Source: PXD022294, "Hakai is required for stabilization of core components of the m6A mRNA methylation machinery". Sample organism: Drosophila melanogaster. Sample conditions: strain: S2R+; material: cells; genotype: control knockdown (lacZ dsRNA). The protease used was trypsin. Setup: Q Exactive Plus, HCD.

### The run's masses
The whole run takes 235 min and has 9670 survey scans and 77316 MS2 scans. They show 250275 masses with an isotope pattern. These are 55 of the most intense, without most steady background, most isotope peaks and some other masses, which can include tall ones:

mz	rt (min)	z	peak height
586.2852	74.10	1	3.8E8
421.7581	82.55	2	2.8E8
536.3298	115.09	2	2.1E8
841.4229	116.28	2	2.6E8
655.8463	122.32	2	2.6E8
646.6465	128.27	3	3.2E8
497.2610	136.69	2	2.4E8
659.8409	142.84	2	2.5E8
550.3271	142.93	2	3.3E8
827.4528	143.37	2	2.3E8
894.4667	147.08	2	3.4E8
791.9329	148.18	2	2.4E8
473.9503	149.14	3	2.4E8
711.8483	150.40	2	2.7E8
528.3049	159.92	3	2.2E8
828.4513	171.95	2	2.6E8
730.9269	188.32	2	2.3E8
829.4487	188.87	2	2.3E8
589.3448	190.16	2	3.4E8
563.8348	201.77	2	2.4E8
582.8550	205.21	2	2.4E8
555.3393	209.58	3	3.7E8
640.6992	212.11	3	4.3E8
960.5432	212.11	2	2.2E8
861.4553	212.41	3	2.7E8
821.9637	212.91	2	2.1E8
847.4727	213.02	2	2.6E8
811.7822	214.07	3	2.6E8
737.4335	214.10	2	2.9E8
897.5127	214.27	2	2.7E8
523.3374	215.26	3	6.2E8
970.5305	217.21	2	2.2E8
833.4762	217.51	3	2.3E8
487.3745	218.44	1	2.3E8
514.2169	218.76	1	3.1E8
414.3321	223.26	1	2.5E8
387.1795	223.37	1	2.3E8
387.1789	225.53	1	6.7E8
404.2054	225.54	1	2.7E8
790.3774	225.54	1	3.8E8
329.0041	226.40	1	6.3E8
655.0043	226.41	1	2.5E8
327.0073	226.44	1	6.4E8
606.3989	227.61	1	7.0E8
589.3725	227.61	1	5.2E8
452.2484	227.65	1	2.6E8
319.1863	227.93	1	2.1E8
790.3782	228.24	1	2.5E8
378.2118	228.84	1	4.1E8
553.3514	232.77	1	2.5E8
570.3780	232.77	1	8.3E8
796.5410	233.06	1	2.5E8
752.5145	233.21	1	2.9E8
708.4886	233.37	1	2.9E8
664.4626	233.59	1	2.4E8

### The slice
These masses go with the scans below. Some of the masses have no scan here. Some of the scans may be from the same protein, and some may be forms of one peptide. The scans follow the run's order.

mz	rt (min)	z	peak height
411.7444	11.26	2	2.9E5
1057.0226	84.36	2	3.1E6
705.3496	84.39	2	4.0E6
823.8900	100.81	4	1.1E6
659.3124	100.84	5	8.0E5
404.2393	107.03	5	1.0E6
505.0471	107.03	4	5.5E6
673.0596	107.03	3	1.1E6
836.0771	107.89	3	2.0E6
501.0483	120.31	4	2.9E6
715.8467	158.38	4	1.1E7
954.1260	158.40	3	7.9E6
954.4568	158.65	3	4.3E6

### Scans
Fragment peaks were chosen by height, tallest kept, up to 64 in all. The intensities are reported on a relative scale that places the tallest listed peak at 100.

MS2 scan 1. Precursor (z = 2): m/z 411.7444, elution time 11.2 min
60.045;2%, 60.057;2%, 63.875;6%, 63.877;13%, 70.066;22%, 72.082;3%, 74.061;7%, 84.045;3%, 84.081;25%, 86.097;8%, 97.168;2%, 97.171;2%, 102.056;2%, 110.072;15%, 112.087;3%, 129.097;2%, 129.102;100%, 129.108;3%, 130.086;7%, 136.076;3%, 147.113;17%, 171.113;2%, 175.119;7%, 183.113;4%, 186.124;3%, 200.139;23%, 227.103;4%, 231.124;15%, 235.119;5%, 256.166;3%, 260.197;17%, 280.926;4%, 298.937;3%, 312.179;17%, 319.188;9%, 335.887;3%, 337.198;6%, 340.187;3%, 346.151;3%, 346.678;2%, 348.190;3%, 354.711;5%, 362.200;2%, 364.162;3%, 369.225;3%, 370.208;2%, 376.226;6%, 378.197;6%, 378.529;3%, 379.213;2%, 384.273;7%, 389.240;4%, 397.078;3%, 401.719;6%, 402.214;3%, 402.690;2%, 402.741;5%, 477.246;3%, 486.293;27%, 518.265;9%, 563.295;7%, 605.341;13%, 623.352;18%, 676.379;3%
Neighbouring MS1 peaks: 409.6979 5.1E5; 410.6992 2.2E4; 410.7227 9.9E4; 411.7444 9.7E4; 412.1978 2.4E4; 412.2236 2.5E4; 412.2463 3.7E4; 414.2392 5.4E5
Likeliest peptide: AKHPELK, high
Fragment ions: immonium P (70.066), immonium E-18 (84.045), immonium K-17 (84.081), immonium L/I (86.097), immonium E (102.056), immonium H (110.072), y1-18 (129.102), y1-17 (130.086), y1 (147.113), b2-17 (183.113), b2 (200.139), int. PE (227.103), int. HP (235.119), y2 (260.197), y5(2+) (312.179), b3-18 (319.188), b3 (337.198), int. PEL (340.187), int. HPE-18 (346.151), int. HPE (364.162), y6(2+) (376.226), y3 (389.240), precursor-18(2+) (402.741), int. HPEL (477.246), y4 (486.293), b5 (563.295), y5-18 (605.341), y5 (623.352), b6 (676.379)

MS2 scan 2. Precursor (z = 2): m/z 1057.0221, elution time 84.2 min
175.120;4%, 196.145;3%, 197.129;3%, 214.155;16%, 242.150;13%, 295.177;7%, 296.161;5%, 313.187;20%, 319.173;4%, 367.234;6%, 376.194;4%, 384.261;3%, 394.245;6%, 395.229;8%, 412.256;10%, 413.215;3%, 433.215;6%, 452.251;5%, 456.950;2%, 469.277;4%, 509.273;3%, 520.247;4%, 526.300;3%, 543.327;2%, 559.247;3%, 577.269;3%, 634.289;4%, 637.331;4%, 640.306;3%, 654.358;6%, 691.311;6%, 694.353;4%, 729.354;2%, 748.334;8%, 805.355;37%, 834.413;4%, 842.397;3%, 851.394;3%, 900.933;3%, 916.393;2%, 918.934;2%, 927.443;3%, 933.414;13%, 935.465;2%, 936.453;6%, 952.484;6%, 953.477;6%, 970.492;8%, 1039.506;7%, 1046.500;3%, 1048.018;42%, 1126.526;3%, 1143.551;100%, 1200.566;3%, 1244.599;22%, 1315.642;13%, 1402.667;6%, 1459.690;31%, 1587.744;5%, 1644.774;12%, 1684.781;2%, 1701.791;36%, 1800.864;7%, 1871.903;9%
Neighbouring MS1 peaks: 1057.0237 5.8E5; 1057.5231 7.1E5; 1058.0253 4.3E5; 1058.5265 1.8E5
Likeliest peptide: QIAVGGQGSATPLQGGGGGSGGGSR, high
Fragment ions: y1 (175.120), a2 (214.155), b2 (242.150), b3-18 (295.177), b3-17 (296.161), b3 (313.187), y3 (319.173), y4 (376.194), a4 (384.261), b4-18 (394.245), b4-17 (395.229), b4 (412.256), y5 (433.215), b5-17 (452.251), b5 (469.277), b6-17 (509.273), y6 (520.247), b6 (526.300), y7 (577.269), y8 (634.289), b7-17 (637.331), b7 (654.358), y9 (691.311), b8-17 (694.353), y10 (748.334), y11 (805.355), y21-18(2+) (842.397), y21(2+) (851.394), y22(2+) (900.933), y12-17 (916.393), y23-18(2+) (927.443), y12 (933.414), y23(2+) (936.453), b11-18 (952.484), b11-17 (953.477), b11 (970.492), y13 (1046.500), precursor-18(2+) (1048.018), y14-17 (1126.526), y14 (1143.551), y15 (1244.599), y16 (1315.642), y17 (1402.667), y18 (1459.690), y19 (1587.744), y20 (1644.774), y21 (1701.791), y22 (1800.864), y23 (1871.903)

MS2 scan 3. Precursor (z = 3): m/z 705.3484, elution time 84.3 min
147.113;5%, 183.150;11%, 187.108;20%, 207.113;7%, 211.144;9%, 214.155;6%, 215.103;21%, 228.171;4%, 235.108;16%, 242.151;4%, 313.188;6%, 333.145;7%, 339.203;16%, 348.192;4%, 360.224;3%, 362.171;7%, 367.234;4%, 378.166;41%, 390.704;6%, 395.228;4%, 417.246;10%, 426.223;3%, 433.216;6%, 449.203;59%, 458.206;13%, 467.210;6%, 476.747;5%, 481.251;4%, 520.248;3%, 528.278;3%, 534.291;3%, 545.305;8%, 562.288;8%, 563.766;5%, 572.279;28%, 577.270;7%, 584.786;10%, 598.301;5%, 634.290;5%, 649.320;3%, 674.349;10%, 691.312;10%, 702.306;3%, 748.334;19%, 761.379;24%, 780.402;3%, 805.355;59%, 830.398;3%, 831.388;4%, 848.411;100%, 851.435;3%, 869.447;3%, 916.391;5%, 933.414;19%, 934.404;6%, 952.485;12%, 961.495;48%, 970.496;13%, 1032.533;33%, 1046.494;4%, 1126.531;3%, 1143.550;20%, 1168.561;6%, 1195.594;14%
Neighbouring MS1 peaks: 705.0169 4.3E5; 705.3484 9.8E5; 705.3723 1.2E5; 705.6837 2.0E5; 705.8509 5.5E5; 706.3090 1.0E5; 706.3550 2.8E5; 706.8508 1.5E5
Likeliest peptide: QIAVGGQGSATPLQGGGGGSGGGSR with an M+1 precursor, high
Fragment ions: a2 (214.155), b2 (242.151), b3 (313.188), int. PLQ (339.203), b4-17 (395.228), y5 (433.216), y12-18(2+) (458.206), y12(2+) (467.210), y6 (520.248), y14-17(2+) (563.766), y14(2+) (572.279), y7 (577.270), y8 (634.290), y16-18(2+) (649.320), y9 (691.312), y10 (748.334), b9-18 (780.402), y11 (805.355), b10-18 (851.435), b10 (869.447), y12-17 (916.391), y12 (933.414), b11-18 (952.485), b11 (970.496), y13 (1046.494), y14-17 (1126.531), y14 (1143.550)

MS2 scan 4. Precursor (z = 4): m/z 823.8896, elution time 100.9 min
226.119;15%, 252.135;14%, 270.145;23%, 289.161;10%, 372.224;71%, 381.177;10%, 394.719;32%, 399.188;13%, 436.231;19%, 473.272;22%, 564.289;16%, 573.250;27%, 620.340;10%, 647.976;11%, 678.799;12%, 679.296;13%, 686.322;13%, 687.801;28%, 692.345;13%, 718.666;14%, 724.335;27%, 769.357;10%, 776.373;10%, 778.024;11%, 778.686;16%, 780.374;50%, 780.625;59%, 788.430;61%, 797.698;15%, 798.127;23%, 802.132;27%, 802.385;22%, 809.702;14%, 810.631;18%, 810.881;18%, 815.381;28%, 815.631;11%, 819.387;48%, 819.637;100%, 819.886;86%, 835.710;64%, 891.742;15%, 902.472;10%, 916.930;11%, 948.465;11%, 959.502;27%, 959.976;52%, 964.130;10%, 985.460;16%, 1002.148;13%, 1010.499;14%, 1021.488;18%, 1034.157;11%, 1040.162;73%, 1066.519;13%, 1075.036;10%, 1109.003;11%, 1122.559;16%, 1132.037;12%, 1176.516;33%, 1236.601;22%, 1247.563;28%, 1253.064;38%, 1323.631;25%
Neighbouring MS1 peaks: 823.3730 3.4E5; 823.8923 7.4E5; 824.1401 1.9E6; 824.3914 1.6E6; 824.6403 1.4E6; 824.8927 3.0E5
Likeliest peptide: SSGGGGGGDRNKDQTPIFTHSNYGNPAFTPQK, high
Fragment ions: int. PQ (226.119), y3 (372.224), y7(2+) (394.719), y4 (473.272), b13(2+) (573.250), y5 (620.340), b15-18(2+) (678.799), b15-17(2+) (679.296), b21(3+) (686.322), b15(2+) (687.801), b22(3+) (724.335), b23(3+) (778.686), y30(4+) (780.374), y30(4+) M+1 (780.625), y7 (788.430), b24(3+) (797.698), y31(4+) (802.132), y31(4+) M+1 (802.385), precursor-18(4+) (819.387), precursor-17(4+) (819.637), precursor-17(4+) M+1 (819.886), b25(3+) (835.710), b27(3+) (891.742), y8 (902.472), b19(2+) (916.930), y9 (959.502), y17(2+) (959.976), y26(3+) (964.130), b20(2+) (985.460), y28(3+) (1002.148), y18(2+) (1010.499), y30(3+) (1040.162), y10 (1122.559), y20(2+) (1132.037), y11 (1236.601), b25(2+) (1253.064), y12 (1323.631)

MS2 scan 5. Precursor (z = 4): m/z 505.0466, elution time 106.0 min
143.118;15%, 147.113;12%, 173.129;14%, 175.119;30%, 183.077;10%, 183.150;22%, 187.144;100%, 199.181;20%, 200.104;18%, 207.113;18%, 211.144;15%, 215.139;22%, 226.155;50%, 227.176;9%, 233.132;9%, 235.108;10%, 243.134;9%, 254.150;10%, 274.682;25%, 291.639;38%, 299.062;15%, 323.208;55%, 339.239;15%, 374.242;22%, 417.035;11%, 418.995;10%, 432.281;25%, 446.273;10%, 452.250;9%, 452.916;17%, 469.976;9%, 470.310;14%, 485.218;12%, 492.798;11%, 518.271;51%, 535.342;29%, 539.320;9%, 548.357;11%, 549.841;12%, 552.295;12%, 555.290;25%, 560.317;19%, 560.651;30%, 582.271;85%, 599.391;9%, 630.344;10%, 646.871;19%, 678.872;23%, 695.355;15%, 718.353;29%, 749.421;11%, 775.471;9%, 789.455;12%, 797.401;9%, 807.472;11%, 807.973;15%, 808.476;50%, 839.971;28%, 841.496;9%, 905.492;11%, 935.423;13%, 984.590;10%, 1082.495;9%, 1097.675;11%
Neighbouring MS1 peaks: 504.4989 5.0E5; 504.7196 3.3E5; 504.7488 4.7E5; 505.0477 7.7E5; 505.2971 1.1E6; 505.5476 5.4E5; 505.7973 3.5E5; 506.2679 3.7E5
Likeliest peptide: LPKPPKPPEKPILPYM(ox)R, high
Fragment ions: y1 (175.119), a2 (183.150), b2 (211.144), y4(2+) (291.639), int. PKP (323.208), b3 (339.239), int. KPPE (452.250), y11(3+) (452.916), y3 (485.218), b9(2+) (492.798), y4-64 (518.271), int. PKPPK (548.357), y14(3+) (560.317), y14(3+) M+1 (560.651), y4 (582.271), y10(2+) (630.344), y11-64(2+) (646.871), y11(2+) (678.872), y5 (695.355), y14-64(2+) (807.973), y14(2+) (839.971), y7-64 (841.496), y7 (905.492), b9 (984.590)

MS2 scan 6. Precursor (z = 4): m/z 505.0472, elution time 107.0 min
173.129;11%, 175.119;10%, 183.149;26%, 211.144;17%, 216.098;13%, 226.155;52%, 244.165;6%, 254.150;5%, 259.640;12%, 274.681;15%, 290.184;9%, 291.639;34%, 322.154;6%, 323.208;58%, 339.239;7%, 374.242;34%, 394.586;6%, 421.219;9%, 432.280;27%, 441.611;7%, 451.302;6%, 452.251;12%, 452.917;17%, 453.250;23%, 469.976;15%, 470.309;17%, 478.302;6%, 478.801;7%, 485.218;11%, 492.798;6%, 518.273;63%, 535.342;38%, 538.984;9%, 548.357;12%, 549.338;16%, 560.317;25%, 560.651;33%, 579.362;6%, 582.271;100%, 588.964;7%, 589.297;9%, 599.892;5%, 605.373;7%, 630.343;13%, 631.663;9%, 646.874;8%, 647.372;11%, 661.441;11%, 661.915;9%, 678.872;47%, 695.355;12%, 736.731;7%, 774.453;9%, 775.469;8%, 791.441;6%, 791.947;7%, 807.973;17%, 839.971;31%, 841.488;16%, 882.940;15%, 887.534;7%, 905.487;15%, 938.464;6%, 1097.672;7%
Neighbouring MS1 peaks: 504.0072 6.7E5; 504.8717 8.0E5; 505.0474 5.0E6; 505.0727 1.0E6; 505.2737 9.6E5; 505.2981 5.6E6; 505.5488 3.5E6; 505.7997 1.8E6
Same precursor as scan 5. Shared peaks include that scan's y4(2+), y5, y7, y10(2+), y11(2+), y11(3+), y14(2+) and y14(3+).
Likeliest peptide: LPKPPKPPEKPILPYM(ox)R, high
Fragment ions: y1 (175.119), a2 (183.149), b2 (211.144), int. PK (226.155), y4-64(2+) (259.640), y4(2+) (291.639), y2 (322.154), int. PKP (323.208), b3 (339.239), y3-64 (421.219), b12(3+) (441.611), int. KPPK (451.302), int. KPPE (452.251), y11(3+) (452.917), y7(2+) (453.250), y3 (485.218), b9(2+) (492.798), y4-64 (518.273), int. PKPPK (548.357), y14(3+) (560.317), y14(3+) M+1 (560.651), y4 (582.271), b11(2+) (605.373), y10(2+) (630.343), y11-64(2+) (646.874), y11-64(2+) M+1 (647.372), b6 (661.441), b12(2+) (661.915), y11(2+) (678.872), y5 (695.355), y13(2+) (791.441), y13(2+) M+1 (791.947), y14-64(2+) (807.973), y14(2+) (839.971), y7 (905.487)

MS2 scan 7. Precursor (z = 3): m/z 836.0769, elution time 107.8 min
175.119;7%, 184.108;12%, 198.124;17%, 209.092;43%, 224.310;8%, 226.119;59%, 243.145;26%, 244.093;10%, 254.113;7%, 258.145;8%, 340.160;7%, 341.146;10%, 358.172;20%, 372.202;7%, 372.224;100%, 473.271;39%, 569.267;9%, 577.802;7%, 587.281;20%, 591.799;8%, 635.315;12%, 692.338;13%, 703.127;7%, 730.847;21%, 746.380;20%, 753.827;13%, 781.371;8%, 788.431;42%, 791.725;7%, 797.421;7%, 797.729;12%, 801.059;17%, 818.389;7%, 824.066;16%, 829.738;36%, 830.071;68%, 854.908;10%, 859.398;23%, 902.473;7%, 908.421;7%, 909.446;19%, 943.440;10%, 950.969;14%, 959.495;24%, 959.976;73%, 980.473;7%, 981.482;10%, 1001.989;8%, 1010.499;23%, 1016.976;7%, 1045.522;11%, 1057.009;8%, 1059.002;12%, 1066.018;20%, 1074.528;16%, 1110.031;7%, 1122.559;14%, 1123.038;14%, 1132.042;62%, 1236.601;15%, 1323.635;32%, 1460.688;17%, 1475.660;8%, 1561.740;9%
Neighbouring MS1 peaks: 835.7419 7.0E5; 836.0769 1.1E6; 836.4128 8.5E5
Likeliest peptide: NKDQTPIFTHSNYGNPAFTPQK with an M+1 precursor, high
Fragment ions: b2-17 (226.119), b2 (243.145), int. DQ (244.093), y2-17 (258.145), b3-18 (340.160), b3-17 (341.146), b3 (358.172), y3 (372.224), y4 (473.271), b5-18 (569.267), b5 (587.281), b10(2+) (591.799), b11(2+) (635.315), b12(2+) (692.338), y13(2+) (730.847), y14(2+) (781.371), y7 (788.431), b7 (797.421), y21(3+) (797.729), precursor-18(3+) (829.738), precursor-17(3+) (830.071), y15(2+) (854.908), b15(2+) (859.398), y8 (902.473), b17(2+) (943.440), y17-18(2+) (950.969), y9 (959.495), y17(2+) (959.976), y18-17(2+) (1001.989), y18(2+) (1010.499), b18(2+) (1016.976), b9 (1045.522), y19-17(2+) (1066.018), y19(2+) (1074.528), y10 (1122.559), y20-18(2+) (1123.038), y20(2+) (1132.042), y11 (1236.601), y12 (1323.635), y13 (1460.688), y14 (1561.740)

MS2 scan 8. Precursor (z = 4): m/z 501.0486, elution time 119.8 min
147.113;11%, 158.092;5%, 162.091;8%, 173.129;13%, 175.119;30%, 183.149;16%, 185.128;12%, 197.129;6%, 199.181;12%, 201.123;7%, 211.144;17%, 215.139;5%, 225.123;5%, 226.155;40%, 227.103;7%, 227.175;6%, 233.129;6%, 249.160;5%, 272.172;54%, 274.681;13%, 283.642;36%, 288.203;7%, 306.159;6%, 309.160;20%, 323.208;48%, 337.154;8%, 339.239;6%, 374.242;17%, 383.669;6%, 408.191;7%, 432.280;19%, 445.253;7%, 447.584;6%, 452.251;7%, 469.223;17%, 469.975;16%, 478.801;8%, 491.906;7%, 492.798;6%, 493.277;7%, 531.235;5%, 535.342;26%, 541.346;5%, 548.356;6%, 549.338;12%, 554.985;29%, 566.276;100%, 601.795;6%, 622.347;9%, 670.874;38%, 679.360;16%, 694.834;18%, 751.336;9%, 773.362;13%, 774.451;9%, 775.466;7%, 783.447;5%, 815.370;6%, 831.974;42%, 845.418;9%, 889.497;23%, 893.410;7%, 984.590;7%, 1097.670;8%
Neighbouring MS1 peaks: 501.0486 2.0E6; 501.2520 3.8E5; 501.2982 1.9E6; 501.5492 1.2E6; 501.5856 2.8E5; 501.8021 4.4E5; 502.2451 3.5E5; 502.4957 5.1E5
Compared with scan 5, this peptide measures about 15.99 Da lighter. Shared peaks include that scan's b2, b3, b9, b9(2+) and y1. Moved by the same mass, divided by the ion's charge: that scan's y3 to 469.223, y4 to 566.276, y4(2+) to 283.642, y5 to 679.360, y7 to 889.497.
Likeliest peptide: LPKPPKPPEKPILPYMR, high
Fragment ions: y1-17 (158.092), y1 (175.119), a2 (183.149), int. IL-28 (199.181), b2 (211.144), int. PK (226.155), int. PE (227.103), int. IL (227.175), y4(2+) (283.642), y2 (306.159), int. PKP (323.208), b3 (339.239), y7(2+) (445.253), y11(3+) (447.584), int. KPPE (452.251), y3 (469.223), b9(2+) (492.798), int. PKPPK (548.356), y14(3+) (554.985), y4 (566.276), y10(2+) (622.347), y11(2+) (670.874), y5 (679.360), y13(2+) (783.447), y14(2+) (831.974), y7 (889.497), b9 (984.590)

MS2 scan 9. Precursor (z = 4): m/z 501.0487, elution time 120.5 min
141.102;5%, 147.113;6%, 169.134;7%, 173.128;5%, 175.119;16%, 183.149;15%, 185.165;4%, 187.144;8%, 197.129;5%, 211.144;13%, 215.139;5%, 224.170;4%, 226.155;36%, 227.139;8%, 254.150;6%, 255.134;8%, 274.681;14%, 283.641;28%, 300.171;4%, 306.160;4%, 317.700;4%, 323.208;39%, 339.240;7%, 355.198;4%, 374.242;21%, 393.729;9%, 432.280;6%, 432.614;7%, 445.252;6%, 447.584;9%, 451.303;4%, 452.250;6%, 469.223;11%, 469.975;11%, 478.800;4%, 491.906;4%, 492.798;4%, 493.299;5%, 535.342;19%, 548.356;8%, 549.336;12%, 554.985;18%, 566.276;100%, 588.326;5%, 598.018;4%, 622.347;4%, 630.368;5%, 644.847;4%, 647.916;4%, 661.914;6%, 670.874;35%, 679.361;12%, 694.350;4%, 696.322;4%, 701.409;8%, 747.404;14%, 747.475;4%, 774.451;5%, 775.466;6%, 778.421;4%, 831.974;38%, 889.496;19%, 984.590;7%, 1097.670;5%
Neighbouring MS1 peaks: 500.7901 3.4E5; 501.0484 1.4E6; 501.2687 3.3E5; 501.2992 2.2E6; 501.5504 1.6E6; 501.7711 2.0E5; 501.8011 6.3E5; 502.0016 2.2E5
The same precursor as scan 8. Shared peaks include that scan's y5, y7, y7(2+), y10(2+), y11(2+), y11(3+), y14(2+) and y14(3+).
Likeliest peptide: LPKPPKPPEKPILPYMR, high
Fragment ions: y1 (175.119), a2 (183.149), b2 (211.144), int. PK (226.155), y4(2+) (283.641), y2 (306.160), int. PKP (323.208), b3 (339.240), int. PEK (355.198), y7(2+) (445.252), y11(3+) (447.584), int. KPPK (451.303), int. KPPE (452.250), y3 (469.223), b9(2+) (492.798), int. PKPPK (548.356), y14(3+) (554.985), y4 (566.276), y10(2+) (622.347), b12(2+) (661.914), y11(2+) (670.874), y5 (679.361), y14(2+) (831.974), y7 (889.496), b9 (984.590)

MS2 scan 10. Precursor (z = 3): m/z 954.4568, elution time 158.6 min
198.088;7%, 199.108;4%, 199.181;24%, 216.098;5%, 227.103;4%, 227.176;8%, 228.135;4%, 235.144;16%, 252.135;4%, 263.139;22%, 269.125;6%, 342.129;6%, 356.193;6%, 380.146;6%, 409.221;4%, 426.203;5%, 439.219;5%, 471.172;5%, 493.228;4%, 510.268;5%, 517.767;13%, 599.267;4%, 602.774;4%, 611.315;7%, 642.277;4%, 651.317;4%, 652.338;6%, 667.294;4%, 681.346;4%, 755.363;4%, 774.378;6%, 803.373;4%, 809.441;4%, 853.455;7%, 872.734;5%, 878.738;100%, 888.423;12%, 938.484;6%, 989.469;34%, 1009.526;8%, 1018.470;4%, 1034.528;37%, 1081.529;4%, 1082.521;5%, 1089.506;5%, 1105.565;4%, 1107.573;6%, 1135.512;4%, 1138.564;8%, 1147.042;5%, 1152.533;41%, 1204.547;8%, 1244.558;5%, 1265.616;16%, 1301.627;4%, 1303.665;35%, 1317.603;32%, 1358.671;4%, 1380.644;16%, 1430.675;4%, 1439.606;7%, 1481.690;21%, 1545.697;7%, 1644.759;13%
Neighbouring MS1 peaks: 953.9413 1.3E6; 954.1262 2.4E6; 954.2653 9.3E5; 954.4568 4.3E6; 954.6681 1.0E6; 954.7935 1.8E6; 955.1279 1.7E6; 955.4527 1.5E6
Likeliest peptide: LLPEDEKTEFIDEYEAEKLEYEK with an M+1 precursor, high
Fragment ions: a2 (199.181), b2 (227.176), int. PED (342.129), y3 (439.219), int. PEDE (471.172), int. PEDEK (599.267), y10(2+) (651.317), y5 (681.346), y6 (809.441), y21(3+) (878.738), y7 (938.484), y8 (1009.526), y16(2+) (1018.470), y17(2+) (1082.521), y9 (1138.564), y19(2+) (1204.547), y10 (1301.627), y21(2+) (1317.603), y11 (1430.675), y12 (1545.697)

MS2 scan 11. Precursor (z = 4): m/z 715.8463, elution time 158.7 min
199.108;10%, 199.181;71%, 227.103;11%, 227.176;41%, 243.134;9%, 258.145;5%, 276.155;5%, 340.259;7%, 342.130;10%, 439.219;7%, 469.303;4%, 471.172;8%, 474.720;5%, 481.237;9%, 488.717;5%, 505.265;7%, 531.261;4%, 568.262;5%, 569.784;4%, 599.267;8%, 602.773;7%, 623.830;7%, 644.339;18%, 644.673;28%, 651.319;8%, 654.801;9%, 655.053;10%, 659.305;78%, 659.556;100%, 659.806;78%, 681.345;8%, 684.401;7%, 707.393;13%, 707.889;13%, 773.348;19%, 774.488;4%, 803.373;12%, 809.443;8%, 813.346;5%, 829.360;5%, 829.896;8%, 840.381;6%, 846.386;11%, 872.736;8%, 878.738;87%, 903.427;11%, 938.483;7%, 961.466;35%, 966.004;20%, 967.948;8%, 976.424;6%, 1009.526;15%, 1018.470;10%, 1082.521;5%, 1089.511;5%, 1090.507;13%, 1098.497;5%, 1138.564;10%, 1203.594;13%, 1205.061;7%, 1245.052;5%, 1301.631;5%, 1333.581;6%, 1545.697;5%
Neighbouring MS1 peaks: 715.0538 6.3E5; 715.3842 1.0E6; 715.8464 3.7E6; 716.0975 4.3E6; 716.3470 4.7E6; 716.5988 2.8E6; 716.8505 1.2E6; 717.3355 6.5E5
Likeliest peptide: LLPEDEKTEFIDEYEAEKLEYEK, high
Fragment ions: int. PE-28 (199.108), a2 (199.181), int. PE (227.103), b2 (227.176), int. LE (243.134), y2-18 (258.145), y2 (276.155), int. PED (342.130), y3 (439.219), int. PEDE (471.172), y8(2+) (505.265), y4 (568.262), y9(2+) (569.784), int. PEDEK (599.267), y10(2+) (651.319), y21(4+) (659.305), y21(4+) M+1 (659.556), y21(4+) M+2 (659.806), y5 (681.345), y12(2+) (773.348), y19(3+) (803.373), y6 (809.443), y13(2+) (829.896), y20(3+) (846.386), y21(3+) (878.738), y14(2+) (903.427), y7 (938.483), y15(2+) (967.948), y8 (1009.526), y16(2+) (1018.470), y17(2+) (1082.521), y9 (1138.564), y10 (1301.631), y12 (1545.697)

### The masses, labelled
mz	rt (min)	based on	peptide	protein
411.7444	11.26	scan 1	AKHPELK	Bap111
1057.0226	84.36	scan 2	QIAVGGQGSATPLQGGGGGSGGGSR	Bap111
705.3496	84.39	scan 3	QIAVGGQGSATPLQGGGGGSGGGSR with an M+1 precursor	Bap111
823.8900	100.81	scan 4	SSGGGGGGDRNKDQTPIFTHSNYGNPAFTPQK	Bap111
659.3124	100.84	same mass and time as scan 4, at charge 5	SSGGGGGGDRNKDQTPIFTHSNYGNPAFTPQK	Bap111
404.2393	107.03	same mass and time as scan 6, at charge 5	LPKPPKPPEKPILPYM(ox)R	Bap111
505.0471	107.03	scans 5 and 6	LPKPPKPPEKPILPYM(ox)R	Bap111
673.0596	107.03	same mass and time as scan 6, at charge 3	LPKPPKPPEKPILPYM(ox)R	Bap111
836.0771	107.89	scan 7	NKDQTPIFTHSNYGNPAFTPQK with an M+1 precursor	Bap111
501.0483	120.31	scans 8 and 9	LPKPPKPPEKPILPYMR	Bap111
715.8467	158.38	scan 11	LLPEDEKTEFIDEYEAEKLEYEK	Bap111
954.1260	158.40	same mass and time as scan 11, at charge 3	LLPEDEKTEFIDEYEAEKLEYEK	Bap111
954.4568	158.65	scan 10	LLPEDEKTEFIDEYEAEKLEYEK with an M+1 precursor	Bap111

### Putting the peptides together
- Scans 1, 2, 3, 4, 5, 6, 7, 8, 9, 10 and 11: 6 peptides of Brahma-associated protein 111kD (Bap111, Q9BIW6). These scans cover residues 9-33, 36-67, 82-98, 109-115 and 129-151 of its 749 residues.